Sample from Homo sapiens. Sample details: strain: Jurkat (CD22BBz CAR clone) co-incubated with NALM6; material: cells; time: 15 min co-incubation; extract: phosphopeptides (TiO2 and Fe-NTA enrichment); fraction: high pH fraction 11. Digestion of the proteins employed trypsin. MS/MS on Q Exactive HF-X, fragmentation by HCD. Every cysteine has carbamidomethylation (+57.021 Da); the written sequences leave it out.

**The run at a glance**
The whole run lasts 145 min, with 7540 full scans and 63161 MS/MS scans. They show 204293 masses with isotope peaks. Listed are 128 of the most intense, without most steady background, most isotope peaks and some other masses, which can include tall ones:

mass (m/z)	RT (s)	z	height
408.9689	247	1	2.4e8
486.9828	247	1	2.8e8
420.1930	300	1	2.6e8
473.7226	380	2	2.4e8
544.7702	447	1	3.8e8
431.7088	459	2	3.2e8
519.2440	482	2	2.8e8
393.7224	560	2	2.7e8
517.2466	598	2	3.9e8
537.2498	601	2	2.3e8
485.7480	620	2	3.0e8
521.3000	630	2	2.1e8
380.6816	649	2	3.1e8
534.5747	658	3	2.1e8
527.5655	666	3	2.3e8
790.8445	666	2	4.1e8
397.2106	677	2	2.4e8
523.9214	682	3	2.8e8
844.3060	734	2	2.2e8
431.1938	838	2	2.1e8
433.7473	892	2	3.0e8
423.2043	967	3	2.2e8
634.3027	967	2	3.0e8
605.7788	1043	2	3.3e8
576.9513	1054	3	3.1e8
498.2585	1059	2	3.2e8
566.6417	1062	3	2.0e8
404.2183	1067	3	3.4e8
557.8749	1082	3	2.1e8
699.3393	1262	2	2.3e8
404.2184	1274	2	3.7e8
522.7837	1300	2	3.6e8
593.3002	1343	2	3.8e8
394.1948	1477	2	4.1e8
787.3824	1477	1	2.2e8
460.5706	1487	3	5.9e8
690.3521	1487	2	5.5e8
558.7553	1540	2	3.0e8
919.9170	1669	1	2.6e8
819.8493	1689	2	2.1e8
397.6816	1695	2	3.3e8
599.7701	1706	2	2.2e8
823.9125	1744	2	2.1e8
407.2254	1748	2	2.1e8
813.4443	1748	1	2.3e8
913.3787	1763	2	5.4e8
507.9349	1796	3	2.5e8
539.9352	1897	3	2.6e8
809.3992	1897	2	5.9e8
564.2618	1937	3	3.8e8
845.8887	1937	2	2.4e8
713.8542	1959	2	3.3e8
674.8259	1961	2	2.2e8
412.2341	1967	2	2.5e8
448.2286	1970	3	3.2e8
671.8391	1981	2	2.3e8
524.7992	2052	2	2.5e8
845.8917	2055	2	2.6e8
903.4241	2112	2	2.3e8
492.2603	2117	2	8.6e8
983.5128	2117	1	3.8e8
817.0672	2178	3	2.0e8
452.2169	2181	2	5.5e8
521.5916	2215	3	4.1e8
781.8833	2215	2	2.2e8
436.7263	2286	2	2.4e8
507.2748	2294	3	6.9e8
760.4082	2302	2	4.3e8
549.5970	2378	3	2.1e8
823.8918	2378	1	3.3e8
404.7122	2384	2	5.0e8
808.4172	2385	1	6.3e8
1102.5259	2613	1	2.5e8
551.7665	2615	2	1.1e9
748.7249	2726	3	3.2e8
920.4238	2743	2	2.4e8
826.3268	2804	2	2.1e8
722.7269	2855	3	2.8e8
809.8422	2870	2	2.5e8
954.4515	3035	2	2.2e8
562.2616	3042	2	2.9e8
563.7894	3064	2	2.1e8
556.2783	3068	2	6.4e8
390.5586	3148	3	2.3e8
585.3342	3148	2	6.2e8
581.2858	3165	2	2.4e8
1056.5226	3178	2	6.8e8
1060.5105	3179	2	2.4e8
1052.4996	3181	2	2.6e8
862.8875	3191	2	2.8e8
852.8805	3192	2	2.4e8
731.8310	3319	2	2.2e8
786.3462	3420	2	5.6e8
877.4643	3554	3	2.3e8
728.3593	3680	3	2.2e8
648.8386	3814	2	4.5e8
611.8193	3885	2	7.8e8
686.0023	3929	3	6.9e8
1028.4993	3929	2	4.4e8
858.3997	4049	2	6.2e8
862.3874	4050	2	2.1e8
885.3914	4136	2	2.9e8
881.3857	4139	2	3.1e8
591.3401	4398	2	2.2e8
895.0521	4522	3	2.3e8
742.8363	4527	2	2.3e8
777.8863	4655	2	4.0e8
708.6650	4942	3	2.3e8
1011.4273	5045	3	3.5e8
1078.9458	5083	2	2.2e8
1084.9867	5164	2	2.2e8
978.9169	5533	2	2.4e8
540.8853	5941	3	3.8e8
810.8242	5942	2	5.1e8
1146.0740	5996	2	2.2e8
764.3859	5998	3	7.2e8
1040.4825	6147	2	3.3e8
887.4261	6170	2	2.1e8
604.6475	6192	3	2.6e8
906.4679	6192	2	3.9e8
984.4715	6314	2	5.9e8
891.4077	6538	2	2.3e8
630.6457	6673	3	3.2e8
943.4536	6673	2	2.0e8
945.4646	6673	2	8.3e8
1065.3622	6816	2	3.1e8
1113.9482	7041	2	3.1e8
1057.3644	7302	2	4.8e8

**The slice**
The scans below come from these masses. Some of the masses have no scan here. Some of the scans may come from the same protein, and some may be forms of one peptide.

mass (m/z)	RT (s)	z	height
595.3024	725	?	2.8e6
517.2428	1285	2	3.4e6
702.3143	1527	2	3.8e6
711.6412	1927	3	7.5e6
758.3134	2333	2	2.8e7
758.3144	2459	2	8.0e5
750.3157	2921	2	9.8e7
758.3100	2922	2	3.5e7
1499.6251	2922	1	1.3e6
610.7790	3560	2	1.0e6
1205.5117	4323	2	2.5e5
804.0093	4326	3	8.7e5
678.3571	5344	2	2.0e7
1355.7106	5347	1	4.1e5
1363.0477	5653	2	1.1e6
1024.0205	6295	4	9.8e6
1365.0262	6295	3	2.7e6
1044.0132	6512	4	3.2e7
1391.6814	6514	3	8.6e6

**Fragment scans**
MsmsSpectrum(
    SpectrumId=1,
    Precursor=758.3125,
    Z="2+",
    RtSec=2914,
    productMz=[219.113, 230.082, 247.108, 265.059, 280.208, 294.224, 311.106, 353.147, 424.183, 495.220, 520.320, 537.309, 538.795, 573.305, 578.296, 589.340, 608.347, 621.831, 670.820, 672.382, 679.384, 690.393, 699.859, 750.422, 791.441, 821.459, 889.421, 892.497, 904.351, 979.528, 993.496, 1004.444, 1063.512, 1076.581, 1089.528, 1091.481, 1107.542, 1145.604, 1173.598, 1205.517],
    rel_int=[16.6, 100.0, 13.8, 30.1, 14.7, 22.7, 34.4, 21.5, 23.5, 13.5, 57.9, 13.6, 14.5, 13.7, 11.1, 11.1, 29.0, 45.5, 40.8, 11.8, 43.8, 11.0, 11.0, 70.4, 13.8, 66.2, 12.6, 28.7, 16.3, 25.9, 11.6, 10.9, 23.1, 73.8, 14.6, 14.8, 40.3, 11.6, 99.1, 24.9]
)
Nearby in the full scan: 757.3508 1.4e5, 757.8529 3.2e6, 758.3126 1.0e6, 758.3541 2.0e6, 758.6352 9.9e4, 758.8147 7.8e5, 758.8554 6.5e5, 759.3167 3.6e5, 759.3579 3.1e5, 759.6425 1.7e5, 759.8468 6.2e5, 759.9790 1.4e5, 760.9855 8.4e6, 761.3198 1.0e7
Assignments:
294.224,y2 +LR(+6)
520.320,y4 +PE
889.421,y7 +TTS(ph)
1004.444,y8 +D
1091.481,y9 +S
1205.517,y10 +N
311.106,b2 +YM(ox)
589.340,y5-H3PO4
690.393,y6-H3PO4
791.441,y7-H3PO4
993.496,y9-H3PO4
1107.542,y10-H3PO4
247.108,b2-CH4SO
Peptide: YM(ox)NSDTTS(ph)PELR(+6)
Reliability: highly likely
Protein: Paired amphipathic helix protein Sin3a (SIN3A, Q96ST3)

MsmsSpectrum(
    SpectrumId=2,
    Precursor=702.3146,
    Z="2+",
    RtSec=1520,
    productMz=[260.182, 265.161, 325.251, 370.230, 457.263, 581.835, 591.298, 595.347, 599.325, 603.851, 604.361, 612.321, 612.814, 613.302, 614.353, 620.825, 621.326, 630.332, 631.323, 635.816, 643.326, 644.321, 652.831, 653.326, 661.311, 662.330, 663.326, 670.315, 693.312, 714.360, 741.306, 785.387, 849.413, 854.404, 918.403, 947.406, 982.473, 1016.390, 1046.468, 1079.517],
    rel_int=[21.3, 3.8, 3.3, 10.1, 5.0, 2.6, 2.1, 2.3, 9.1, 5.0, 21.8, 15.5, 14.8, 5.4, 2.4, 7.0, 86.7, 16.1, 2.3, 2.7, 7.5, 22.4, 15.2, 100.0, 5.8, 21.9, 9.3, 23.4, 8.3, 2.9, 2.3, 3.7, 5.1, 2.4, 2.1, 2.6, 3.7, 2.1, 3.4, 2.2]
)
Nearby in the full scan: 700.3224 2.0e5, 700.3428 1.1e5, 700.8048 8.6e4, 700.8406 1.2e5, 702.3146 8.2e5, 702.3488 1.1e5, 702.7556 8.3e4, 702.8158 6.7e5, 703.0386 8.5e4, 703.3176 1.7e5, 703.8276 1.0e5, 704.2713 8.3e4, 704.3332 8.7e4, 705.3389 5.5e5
Assignments:
663.326,y5
1016.390,y8 +S(ph)AD
260.182,b2 +R(+6)P
741.306,b6
265.161,y2-NH3
599.325,y5-CH4SO
785.387,y7-CH4SO
918.403,y8-H3PO4
1046.468,y9-H3PO4
370.230,b3-H2O
457.263,b4-H3PO4
643.326,b6-H3PO4
714.360,b7-H3PO4
653.326,parent-H3PO4^2+
670.315,parent-CH4SO^2+
693.312,parent-H2O^2+
Peptide: R(+6)PQS(ph)ADAYM(ox)TR(+6)
Reliability: almost certain
Protein: WD repeat-containing protein 47 (WDR47, O94967)

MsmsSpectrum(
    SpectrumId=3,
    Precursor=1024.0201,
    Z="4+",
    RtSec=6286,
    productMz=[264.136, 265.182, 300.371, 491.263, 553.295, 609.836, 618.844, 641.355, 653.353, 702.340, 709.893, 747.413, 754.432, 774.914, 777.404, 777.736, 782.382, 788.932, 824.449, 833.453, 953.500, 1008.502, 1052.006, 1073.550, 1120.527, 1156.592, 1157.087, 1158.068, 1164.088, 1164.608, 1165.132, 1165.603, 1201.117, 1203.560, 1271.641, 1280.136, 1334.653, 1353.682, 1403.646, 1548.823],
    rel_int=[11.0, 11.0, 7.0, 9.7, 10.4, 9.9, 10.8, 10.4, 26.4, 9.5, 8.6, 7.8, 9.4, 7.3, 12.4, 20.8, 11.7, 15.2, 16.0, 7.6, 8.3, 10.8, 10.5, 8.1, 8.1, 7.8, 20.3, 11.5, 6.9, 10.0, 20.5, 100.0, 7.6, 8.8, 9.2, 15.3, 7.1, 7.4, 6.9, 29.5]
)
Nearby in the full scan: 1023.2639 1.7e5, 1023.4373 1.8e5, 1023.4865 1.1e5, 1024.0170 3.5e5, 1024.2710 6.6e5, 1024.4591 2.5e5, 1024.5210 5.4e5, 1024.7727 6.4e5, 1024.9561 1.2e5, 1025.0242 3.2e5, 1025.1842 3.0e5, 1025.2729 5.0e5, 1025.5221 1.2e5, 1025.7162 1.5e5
Assignments:
265.182,y2 +NK(+4)
641.355,y5 +NYV
754.432,y6 +I
1548.823,y13
774.914,y13^2+
1073.550,y18^2+
1165.603,y20^2+ +PS
777.404,y20^3+
1201.117,y21^2+ +A
1280.136,y23^2+ +GT
1120.527,b10
1334.653,b12 +TI
1008.502,y17-NH3^2+
1156.592,y20-H2O^2+
1157.087,y20-NH3^2+
1271.641,y23-NH3^2+
264.136,b3-H3PO4
491.263,b5-H3PO4
1203.560,b11-H2O
618.844,b12-H3PO4^2+
702.340,b13-H2O^2+
747.413,b15-H3PO4^2+
833.453,b17-H3PO4^2+
777.736,y20^3+ 13C
Peptide: S(ph)PPVQPHTPVTISLGTAPSLQNNQPVEFNHAINYVNK(+4)
Reliability: more likely than not
Could also be: SPPVQPHT(ph)PVTISLGTAPSLQNNQPVEFNHAINYVNK(+4) [less likely]
Protein: Paired amphipathic helix protein Sin3a (SIN3A, Q96ST3)

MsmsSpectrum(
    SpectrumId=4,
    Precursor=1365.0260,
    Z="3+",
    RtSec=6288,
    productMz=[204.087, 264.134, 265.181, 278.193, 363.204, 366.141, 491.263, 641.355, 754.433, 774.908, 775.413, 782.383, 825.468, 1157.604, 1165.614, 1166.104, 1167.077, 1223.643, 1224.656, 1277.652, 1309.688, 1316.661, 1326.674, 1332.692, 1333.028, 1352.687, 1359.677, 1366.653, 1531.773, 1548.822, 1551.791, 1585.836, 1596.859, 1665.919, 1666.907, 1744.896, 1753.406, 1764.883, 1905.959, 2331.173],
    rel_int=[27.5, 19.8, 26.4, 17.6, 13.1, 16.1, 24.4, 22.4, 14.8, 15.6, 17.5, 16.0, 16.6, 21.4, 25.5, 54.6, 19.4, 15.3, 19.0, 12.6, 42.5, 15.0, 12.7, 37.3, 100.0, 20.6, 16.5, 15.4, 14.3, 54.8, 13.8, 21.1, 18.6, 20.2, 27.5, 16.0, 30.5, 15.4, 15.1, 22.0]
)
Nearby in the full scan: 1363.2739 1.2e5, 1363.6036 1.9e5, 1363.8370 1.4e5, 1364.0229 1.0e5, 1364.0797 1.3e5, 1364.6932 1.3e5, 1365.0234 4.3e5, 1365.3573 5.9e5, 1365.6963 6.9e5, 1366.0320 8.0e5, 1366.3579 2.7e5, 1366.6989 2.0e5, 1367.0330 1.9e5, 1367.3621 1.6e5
Assignments:
265.181,y2 +NK(+4)
641.355,y5 +NYV
754.433,y6 +I
825.468,y7 +A
1223.643,y10 +FNH
1352.687,y11 +E
1548.822,y13 +PV
774.908,y13^2+
1531.773,y13-NH3
264.134,b3-H3PO4
363.204,b4-H3PO4
491.263,b5-H3PO4
1905.959,b35-H2O^2+
775.413,y13^2+ 13C
1224.656,y10 13C
Peptide: S(ph)PPVQPHTPVTISLGTAPSLQNNQPVEFNHAINYVNK(+4)
Reliability: more likely than not
Could also be: SPPVQPHT(ph)PVTISLGTAPSLQNNQPVEFNHAINYVNK(+4) [less likely]
Protein: Paired amphipathic helix protein Sin3a (SIN3A, Q96ST3)

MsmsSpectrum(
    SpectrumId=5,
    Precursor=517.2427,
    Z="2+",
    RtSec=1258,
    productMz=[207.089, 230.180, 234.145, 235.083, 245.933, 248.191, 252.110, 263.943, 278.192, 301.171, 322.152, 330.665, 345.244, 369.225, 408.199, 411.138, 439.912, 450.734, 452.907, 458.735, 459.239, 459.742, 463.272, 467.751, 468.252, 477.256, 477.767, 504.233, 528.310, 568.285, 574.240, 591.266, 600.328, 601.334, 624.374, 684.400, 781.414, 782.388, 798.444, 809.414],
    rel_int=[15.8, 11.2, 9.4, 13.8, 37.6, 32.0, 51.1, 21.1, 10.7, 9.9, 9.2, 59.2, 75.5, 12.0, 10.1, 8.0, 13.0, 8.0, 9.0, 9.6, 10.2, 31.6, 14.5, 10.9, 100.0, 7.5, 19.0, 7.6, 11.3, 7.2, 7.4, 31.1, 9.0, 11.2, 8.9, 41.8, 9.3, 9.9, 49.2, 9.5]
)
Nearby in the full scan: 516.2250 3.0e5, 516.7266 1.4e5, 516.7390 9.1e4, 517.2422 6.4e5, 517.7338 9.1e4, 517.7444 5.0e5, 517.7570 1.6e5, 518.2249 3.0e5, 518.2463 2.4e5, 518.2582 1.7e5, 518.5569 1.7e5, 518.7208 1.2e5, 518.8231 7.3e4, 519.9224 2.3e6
Assignments:
248.191,y2 +PK(+4)
345.244,y3 +P
252.110,b2 +HN
408.199,b4 +GV
230.180,y2-H2O
528.310,y6-H3PO4
684.400,y8-H3PO4
798.444,y9-H3PO4
235.083,b2-NH3
504.233,b6-H2O
591.266,b7-H3PO4
468.252,parent-H3PO4^2+
Peptide: HNGVGGS(ph)PPK(+4)
Reliability: almost certain
Protein: Paired amphipathic helix protein Sin3a (SIN3A, Q96ST3)

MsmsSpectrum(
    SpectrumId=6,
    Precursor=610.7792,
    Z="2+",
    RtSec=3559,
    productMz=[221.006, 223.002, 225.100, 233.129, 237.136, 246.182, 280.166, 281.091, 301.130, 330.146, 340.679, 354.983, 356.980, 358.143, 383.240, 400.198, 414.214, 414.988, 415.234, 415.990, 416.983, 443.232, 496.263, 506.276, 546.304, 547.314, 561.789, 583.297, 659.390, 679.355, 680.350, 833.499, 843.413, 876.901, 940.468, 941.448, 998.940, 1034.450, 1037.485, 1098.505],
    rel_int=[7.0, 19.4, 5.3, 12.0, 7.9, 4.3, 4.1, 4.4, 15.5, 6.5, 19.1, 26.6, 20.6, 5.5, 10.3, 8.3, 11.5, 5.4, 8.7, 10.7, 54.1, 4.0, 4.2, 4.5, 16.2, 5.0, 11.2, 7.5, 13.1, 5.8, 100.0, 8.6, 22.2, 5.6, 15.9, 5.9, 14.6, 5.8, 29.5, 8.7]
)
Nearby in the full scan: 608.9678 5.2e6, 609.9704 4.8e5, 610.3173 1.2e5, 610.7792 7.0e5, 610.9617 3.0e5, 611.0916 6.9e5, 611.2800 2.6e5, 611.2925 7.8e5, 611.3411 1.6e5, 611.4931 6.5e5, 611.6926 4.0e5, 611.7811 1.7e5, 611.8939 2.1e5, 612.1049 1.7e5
Assignments:
496.263,y4
583.297,y5 +S
680.350,y6 +P
340.679,y6^2+
843.413,y7 +Y
940.468,y8 +P
281.091,b2 +LS(ph)
280.166,b3-H3PO4
443.232,b4-H3PO4
561.789,parent-H3PO4^2+
Peptide: LS(ph)PYPSSPMR(+6)
Reliability: almost certain
Protein: WD repeat-containing protein 47 (WDR47, O94967)

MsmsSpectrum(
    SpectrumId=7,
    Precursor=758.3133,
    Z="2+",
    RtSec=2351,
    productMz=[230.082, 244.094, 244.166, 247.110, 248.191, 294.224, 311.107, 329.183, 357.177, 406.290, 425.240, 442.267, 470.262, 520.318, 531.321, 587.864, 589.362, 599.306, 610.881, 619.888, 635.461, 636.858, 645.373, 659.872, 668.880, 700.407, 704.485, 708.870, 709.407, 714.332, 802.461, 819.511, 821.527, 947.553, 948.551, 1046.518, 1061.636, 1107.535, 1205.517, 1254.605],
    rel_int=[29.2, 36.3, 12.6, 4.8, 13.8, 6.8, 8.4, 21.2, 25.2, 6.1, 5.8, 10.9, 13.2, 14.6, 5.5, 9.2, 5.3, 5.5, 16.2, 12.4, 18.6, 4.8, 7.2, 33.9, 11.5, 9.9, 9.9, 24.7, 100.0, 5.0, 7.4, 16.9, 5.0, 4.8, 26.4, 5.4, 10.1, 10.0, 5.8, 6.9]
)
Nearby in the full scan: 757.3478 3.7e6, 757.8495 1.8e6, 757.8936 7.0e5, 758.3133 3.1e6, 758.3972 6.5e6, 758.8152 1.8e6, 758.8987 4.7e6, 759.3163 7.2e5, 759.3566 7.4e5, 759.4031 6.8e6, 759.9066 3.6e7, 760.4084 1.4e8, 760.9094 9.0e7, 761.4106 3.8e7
Assignments:
294.224,y2 +LR(+6)
520.318,y4 +PE
1205.517,y10
311.107,b2 +YM(ox)
1107.535,y10-H3PO4
247.110,b2-CH4SO
Peptide: YM(ox)NSDTTS(ph)PELR(+6)
Reliability: less likely
Could also be: YM(ox)NS(ph)DTTSPELR(+6) [less likely]; YM(ox)NSDT(ph)TSPELR(+6) [less likely]; YM(ox)NSDTT(ph)SPELR(+6) [less likely]
Protein: Paired amphipathic helix protein Sin3a (SIN3A, Q96ST3), if the peptide is right

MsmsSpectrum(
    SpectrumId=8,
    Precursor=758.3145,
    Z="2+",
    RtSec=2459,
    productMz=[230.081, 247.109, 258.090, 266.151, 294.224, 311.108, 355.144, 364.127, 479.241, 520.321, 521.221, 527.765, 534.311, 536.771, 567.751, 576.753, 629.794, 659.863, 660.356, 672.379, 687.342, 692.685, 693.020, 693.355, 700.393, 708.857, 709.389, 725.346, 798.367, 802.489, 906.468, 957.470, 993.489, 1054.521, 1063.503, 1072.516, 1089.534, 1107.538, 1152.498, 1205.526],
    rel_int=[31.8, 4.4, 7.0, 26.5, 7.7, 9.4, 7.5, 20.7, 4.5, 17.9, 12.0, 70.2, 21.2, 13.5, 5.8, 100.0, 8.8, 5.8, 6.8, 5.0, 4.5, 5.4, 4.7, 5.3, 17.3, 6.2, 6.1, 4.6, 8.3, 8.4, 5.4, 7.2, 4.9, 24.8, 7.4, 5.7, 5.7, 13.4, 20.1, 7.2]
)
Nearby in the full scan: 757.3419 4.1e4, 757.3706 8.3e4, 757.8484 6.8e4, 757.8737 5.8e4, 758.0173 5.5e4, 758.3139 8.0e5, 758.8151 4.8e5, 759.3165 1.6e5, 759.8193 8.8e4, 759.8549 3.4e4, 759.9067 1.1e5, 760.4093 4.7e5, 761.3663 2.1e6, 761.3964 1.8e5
The same precursor as scan 1, but 8 min earlier. Recurring here: that scan's b2, y2, y4 and y10.
Assignments:
294.224,y2 +LR(+6)
520.321,y4 +PE
1205.526,y10
311.108,b2 +YM(ox)
906.468,y8-H3PO4
993.489,y9-H3PO4
1107.538,y10-H3PO4
247.109,b2-CH4SO
Peptide: YM(ox)NSDTTS(ph)PELR(+6)
Reliability: about even
Could also be: YM(ox)NSDT(ph)TSPELR(+6) [less likely]; YM(ox)NSDTT(ph)SPELR(+6) [less likely]; YM(ox)NS(ph)DTTSPELR(+6) [less likely]
Protein: Paired amphipathic helix protein Sin3a (SIN3A, Q96ST3)

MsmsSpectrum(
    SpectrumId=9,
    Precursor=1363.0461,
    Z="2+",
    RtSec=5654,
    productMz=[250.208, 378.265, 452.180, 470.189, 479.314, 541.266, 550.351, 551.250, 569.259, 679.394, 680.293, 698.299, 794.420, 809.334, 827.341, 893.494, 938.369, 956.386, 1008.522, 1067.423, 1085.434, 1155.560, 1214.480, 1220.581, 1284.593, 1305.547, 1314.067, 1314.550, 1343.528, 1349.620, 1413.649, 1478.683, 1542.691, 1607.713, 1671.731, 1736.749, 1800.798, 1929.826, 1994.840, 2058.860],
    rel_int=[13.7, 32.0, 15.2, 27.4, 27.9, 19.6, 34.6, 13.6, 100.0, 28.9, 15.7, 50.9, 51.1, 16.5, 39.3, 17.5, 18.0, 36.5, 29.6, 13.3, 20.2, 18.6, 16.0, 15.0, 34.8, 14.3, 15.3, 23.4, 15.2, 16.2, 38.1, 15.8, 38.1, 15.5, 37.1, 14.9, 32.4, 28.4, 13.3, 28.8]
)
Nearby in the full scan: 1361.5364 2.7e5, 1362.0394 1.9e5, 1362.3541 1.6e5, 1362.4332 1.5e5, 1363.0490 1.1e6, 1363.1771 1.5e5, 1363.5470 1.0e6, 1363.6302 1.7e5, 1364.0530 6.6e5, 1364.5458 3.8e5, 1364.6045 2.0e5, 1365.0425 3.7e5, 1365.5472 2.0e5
Assignments:
250.208,y2 +VK(+4)
378.265,y4 +GA
479.314,y5 +T
550.351,y6 +A
679.394,y7 +E
794.420,y8 +D
893.494,y9 +V
1008.522,y10 +D
1155.560,y11 +M(ox)
1284.593,y12 +E
1413.649,y13 +E
1542.691,y14 +E
1671.731,y15 +E
1800.798,y16 +E
1929.826,y17 +E
2058.860,y18 +E
1478.683,y14-CH4SO
470.189,b5-H3PO4
569.259,b6-H3PO4
698.299,b7-H3PO4
827.341,b8-H3PO4
956.386,b9-H3PO4
1085.434,b10-H3PO4
1214.480,b11-H3PO4
1343.528,b12-H3PO4
1314.067,parent-H3PO4^2+
Peptide: GDLS(ph)DVEEEEEEEM(ox)DVDEATGAVK(+4)
Reliability: almost certain
Protein: Paired amphipathic helix protein Sin3a (SIN3A, Q96ST3)

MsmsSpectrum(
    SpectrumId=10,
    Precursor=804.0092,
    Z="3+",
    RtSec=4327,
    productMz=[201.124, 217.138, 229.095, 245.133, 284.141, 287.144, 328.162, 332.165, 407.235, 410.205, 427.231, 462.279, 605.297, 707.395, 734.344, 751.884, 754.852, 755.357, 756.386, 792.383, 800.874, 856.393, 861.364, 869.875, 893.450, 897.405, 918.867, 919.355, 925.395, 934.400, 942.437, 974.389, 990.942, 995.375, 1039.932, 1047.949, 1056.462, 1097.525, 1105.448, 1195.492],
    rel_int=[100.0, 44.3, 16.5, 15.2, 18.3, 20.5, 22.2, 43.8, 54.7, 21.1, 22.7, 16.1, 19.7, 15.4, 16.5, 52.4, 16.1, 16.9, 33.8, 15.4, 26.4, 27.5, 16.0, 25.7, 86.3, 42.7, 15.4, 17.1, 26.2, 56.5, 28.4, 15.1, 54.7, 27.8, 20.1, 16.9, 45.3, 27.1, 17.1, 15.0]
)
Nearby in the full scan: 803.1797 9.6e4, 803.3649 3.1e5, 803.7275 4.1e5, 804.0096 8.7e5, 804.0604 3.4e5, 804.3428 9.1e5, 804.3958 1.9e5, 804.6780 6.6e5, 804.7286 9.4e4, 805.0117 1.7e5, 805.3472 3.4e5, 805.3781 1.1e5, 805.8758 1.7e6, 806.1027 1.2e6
Assignments:
407.235,y3 +PER(+6)
995.375,y7
1195.492,y9 +SI
918.867,y14^2+
1039.932,y16^2+ +LE
1105.448,y17^2+ +M
201.124,b2 +SL
332.165,b3 +M
605.297,y5-H3PO4
734.344,y6-H3PO4
897.405,y7-H3PO4
1097.525,y9-H3PO4
869.875,y14-H3PO4^2+
934.400,y15-H3PO4^2+
974.389,y15-H2O^2+
990.942,y16-H3PO4^2+
1056.462,y17-H3PO4^2+
217.138,internal-LM-CO
245.133,internal-LM
Peptide: SLMLENTECHSIYEES(ph)PER(+6)
Reliability: almost certain
Protein: WD repeat-containing protein 47 (WDR47, O94967)

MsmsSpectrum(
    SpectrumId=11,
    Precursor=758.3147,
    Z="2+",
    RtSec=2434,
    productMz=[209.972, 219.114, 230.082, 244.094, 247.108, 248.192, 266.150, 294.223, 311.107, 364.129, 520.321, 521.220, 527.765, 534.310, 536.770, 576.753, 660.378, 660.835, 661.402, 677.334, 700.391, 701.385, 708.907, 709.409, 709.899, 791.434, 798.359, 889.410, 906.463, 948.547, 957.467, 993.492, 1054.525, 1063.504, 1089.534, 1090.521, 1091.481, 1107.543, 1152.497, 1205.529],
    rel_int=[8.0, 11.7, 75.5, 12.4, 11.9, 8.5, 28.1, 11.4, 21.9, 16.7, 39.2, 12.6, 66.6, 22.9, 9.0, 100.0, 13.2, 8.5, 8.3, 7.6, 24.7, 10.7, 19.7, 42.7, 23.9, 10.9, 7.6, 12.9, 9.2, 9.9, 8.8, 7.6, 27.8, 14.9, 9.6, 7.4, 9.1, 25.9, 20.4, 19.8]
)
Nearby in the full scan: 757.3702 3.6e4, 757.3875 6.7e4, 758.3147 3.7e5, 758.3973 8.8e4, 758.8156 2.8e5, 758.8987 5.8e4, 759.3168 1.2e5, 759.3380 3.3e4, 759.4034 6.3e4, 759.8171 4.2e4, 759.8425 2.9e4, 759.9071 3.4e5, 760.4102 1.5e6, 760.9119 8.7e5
Same precursor as scan 1, but 8 min earlier. Recurring here: scan 1's b2, y2, y4, y7, y9 and y10.
Assignments:
294.223,y2 +LR(+6)
520.321,y4 +PE
889.410,y7 +TTS(ph)
1091.481,y9 +SD
1205.529,y10 +N
311.107,b2 +YM(ox)
791.434,y7-H3PO4
906.463,y8-H3PO4
993.492,y9-H3PO4
1107.543,y10-H3PO4
247.108,b2-CH4SO
Peptide: YM(ox)NSDTTS(ph)PELR(+6)
Reliability: more likely than not
Could also be: YM(ox)NSDT(ph)TSPELR(+6) [less likely]; YM(ox)NSDTT(ph)SPELR(+6) [less likely]
Protein: Paired amphipathic helix protein Sin3a (SIN3A, Q96ST3)

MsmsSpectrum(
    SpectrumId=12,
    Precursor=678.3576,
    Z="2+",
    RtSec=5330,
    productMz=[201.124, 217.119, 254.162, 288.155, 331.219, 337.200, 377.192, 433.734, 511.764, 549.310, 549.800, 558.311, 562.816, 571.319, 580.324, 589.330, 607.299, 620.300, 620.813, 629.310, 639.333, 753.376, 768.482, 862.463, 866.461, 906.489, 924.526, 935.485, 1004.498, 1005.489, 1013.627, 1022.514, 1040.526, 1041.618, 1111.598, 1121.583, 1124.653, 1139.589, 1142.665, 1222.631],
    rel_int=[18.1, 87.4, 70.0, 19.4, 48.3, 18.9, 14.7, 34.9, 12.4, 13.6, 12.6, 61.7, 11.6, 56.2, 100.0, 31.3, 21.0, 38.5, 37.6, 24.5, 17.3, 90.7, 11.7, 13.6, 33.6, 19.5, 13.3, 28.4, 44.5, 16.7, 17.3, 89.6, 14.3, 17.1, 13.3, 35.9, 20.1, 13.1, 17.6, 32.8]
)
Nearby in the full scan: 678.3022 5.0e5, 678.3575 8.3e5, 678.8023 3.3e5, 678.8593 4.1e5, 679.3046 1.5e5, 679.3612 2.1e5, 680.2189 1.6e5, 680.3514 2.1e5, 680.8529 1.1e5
Assignments:
217.119,y2 +TP
639.333,b5
753.376,b6 +N
377.192,b6^2+
866.461,b7 +L
433.734,b7^2+
1040.526,b9 +SS
1139.589,b10 +V
331.219,b3-H3PO4
768.482,b7-H3PO4
935.485,b8-H2O
1022.514,b9-H2O
511.764,b9-H2O^2+
1041.618,b10-H3PO4
1121.583,b10-H2O
1142.665,b11-H3PO4
1222.631,b11-H2O
1111.598,a10
201.124,internal-LS
288.155,internal-LSS
Peptide: R(+6)VS(ph)PLNLSSVTP
Reliability: almost certain
Protein: Cell division cycle protein 23 homolog (CDC23, Q9UJX2)

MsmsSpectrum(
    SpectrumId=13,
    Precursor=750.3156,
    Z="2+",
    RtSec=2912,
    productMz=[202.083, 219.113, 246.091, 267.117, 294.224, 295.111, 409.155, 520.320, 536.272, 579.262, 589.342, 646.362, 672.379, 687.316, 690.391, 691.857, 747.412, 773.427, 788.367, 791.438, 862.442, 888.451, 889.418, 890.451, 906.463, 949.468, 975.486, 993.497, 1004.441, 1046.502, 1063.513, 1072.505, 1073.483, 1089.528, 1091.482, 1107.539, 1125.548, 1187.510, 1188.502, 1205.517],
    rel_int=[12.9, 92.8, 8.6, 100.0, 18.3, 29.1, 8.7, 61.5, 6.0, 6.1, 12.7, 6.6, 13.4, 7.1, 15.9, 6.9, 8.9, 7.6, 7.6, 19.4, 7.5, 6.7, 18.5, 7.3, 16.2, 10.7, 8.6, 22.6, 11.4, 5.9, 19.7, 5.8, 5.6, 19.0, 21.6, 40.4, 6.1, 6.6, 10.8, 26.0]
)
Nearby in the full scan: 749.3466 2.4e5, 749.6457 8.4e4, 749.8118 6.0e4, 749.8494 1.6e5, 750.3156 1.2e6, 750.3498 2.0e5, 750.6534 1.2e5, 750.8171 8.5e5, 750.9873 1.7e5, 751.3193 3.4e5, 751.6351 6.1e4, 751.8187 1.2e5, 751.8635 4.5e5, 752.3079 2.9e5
Relative to scan 1, this peptide measures about 15.99 Da lighter. The peaks in common include scan 1's y2, y4, y7, y8, y9 and y10. Moved by the same mass: that scan's b2 to 295.111.
Assignments:
294.224,y2 +LR(+6)
520.320,y4 +PE
687.316,y5 +S(ph)
788.367,y6 +T
889.418,y7 +T
1004.441,y8 +D
1091.482,y9 +S
1205.517,y10 +N
295.111,b2 +YM
409.155,b3 +N
589.342,y5-H3PO4
690.391,y6-H3PO4
791.438,y7-H3PO4
906.463,y8-H3PO4
993.497,y9-H3PO4
1107.539,y10-H3PO4
1187.510,y10-H2O
267.117,a2
202.083,internal-NS
246.091,internal-MN
Peptide: YMNSDTTS(ph)PELR(+6)
Reliability: almost certain
Protein: Paired amphipathic helix protein Sin3a (SIN3A, Q96ST3)

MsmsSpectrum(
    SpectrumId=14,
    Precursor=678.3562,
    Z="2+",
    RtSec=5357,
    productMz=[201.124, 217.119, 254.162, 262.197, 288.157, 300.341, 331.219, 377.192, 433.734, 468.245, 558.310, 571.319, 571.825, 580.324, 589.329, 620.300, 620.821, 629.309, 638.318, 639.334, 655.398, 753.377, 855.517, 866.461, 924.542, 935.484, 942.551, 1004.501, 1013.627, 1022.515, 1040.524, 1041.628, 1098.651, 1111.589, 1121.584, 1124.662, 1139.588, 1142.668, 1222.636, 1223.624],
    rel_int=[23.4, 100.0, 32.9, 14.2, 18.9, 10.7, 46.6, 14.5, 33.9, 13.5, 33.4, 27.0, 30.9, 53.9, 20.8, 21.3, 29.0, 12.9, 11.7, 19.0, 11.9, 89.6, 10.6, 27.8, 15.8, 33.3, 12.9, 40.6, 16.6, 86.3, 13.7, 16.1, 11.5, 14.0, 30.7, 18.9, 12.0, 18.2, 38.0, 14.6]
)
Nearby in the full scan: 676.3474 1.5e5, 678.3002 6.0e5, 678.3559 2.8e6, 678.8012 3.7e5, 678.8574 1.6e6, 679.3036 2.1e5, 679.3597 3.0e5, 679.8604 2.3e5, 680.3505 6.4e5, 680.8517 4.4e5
The same precursor as scan 12 and at about the same time. Shared peaks include that scan's b5, b6, b6^2+, b7, b7^2+, b9, b10 and y2.
Assignments:
217.119,y2 +TP
262.197,b2 +R(+6)V
639.334,b5 +S(ph)PL
753.377,b6 +N
377.192,b6^2+
866.461,b7 +L
433.734,b7^2+
1040.524,b9 +SS
1139.588,b10 +V
620.821,b11^2+ +T
331.219,b3-H3PO4
655.398,b6-H3PO4
855.517,b8-H3PO4
935.484,b8-H2O
468.245,b8-H2O^2+
942.551,b9-H3PO4
1022.515,b9-H2O
1121.584,b10-H2O
1142.668,b11-H3PO4
1222.636,b11-H2O
1223.624,b11-NH3
201.124,internal-LS
288.157,internal-LSS
Peptide: R(+6)VS(ph)PLNLSSVTP
Reliability: almost certain
Protein: Cell division cycle protein 23 homolog (CDC23, Q9UJX2)

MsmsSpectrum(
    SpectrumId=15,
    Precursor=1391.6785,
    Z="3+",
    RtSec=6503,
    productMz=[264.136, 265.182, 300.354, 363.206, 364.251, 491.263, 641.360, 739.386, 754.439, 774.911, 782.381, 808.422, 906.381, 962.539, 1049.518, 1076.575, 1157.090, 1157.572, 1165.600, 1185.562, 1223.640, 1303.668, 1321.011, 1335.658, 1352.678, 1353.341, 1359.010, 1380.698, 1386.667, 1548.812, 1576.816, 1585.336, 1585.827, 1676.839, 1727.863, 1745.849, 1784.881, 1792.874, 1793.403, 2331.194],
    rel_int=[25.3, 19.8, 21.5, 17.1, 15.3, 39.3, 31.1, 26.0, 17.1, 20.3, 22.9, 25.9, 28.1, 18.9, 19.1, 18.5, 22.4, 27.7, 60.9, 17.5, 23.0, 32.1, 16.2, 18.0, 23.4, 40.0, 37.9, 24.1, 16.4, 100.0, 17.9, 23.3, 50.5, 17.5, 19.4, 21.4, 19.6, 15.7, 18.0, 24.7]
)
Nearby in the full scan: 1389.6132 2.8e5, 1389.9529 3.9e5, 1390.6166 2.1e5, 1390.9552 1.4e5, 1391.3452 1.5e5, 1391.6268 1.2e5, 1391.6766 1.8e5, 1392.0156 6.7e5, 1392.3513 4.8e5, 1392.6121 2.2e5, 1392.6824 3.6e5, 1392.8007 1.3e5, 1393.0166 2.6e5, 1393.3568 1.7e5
Assignments:
265.182,y2 +NK(+4)
364.251,y3 +V
641.360,y5 +NY
754.439,y6 +I
962.539,y8 +HA
1076.575,y9 +N
1223.640,y10 +F
1352.678,y11 +E
1548.812,y13 +PV
774.911,y13^2+
1676.839,y14 +Q
1165.600,y20^2+
1585.336,y29^2+
1792.874,y32^2+ +PHT(ph)
1303.668,y35^3+ +PVQ
1335.658,y11-NH3
1157.090,y20-NH3^2+
1576.816,y29-NH3^2+
264.136,b3-H3PO4
363.206,b4-H3PO4
491.263,b5-H3PO4
906.381,b8-H3PO4
1745.849,b17-H3PO4
1359.010,parent-H3PO4^3+
1585.827,y29^2+ 13C
Peptide: S(ph)PPVQPHT(ph)PVTISLGTAPSLQNNQPVEFNHAINYVNK(+4)
Reliability: highly likely
Protein: Paired amphipathic helix protein Sin3a (SIN3A, Q96ST3)

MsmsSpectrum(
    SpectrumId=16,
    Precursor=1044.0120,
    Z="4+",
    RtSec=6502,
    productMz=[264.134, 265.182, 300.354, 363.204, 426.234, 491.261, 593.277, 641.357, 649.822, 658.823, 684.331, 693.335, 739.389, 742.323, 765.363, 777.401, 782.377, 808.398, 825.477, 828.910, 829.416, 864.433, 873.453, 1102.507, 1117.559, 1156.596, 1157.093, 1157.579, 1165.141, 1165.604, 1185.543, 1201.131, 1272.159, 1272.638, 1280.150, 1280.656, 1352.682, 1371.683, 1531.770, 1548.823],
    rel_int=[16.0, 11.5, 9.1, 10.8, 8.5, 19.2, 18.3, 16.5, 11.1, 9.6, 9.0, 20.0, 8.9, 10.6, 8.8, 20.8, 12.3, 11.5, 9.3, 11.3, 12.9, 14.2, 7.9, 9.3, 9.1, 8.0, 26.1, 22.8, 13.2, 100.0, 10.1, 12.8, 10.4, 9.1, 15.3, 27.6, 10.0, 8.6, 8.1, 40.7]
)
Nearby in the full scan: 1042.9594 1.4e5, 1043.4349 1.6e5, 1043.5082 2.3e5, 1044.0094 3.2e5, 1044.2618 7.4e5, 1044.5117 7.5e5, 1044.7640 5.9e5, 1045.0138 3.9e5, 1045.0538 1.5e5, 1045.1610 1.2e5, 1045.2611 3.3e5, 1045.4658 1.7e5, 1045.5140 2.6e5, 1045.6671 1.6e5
Same neutral mass as scan 15, at another charge and at about the same time. Shared peaks include scan 15's y2, y5, y11, y13 and y20^2+.
Assignments:
265.182,y2 +NK(+4)
641.357,y5 +NYV
825.477,y7 +AI
1352.682,y11
1548.823,y13 +PV
1165.604,y20^2+
777.401,y20^3+
1201.131,y21^2+ +A
1280.150,y23^2+ +GT
1117.559,y30^3+
1531.770,y13-NH3
1156.596,y20-H2O^2+
1157.093,y20-NH3^2+
1371.683,y25-NH3^2+
264.134,b3-H3PO4
363.204,b4-H3PO4
491.261,b5-H3PO4
1102.507,b10-H3PO4
658.823,b12-H3PO4^2+
742.323,b13-H2O^2+
426.234,internal-PSLQ
1280.656,y23^2+ 13C
Peptide: S(ph)PPVQPHT(ph)PVTISLGTAPSLQNNQPVEFNHAINYVNK(+4)
Reliability: highly likely
Protein: Paired amphipathic helix protein Sin3a (SIN3A, Q96ST3)

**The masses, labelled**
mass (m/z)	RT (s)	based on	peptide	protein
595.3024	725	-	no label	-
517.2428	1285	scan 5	HNGVGGS(ph)PPK(+4)	SIN3A
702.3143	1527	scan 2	R(+6)PQS(ph)ADAYM(ox)TR(+6)	WDR47
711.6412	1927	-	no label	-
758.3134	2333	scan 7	YM(ox)NSDTTS(ph)PELR(+6) (only a guess)	SIN3A, if the peptide is right
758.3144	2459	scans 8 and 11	YM(ox)NSDTTS(ph)PELR(+6) (site uncertain)	SIN3A
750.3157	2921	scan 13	YMNSDTTS(ph)PELR(+6)	SIN3A
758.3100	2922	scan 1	YM(ox)NSDTTS(ph)PELR(+6)	SIN3A
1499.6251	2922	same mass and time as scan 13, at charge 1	YMNSDTTS(ph)PELR(+6)	SIN3A
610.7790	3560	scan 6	LS(ph)PYPSSPMR(+6)	WDR47
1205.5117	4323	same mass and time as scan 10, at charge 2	SLMLENTECHSIYEES(ph)PER(+6)	WDR47
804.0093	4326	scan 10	SLMLENTECHSIYEES(ph)PER(+6)	WDR47
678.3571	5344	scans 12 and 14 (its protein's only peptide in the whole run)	R(+6)VS(ph)PLNLSSVTP	CDC23 (rests on one peptide)
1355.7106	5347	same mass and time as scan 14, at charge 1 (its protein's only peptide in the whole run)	R(+6)VS(ph)PLNLSSVTP	CDC23 (rests on one peptide)
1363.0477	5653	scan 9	GDLS(ph)DVEEEEEEEM(ox)DVDEATGAVK(+4)	SIN3A
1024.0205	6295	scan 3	S(ph)PPVQPHTPVTISLGTAPSLQNNQPVEFNHAINYVNK(+4) (site uncertain)	SIN3A
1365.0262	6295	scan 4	S(ph)PPVQPHTPVTISLGTAPSLQNNQPVEFNHAINYVNK(+4) (site uncertain)	SIN3A
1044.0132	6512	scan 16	S(ph)PPVQPHT(ph)PVTISLGTAPSLQNNQPVEFNHAINYVNK(+4)	SIN3A
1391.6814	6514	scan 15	S(ph)PPVQPHT(ph)PVTISLGTAPSLQNNQPVEFNHAINYVNK(+4)	SIN3A

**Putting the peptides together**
- Scans 1, 3, 4, 5, 8, 9, 11, 13, 15 and 16: 4 peptides of Paired amphipathic helix protein Sin3a (SIN3A, Q96ST3). These scans cover residues 277-313, 829-852, 854-863 and 1105-1116 of its 1273 residues. Scan 7 may belong here too.
- Scans 2, 6 and 10: 3 peptides of WD repeat-containing protein 47 (WDR47, O94967). These scans cover residues 291-311 and 359-377 of its 919 residues.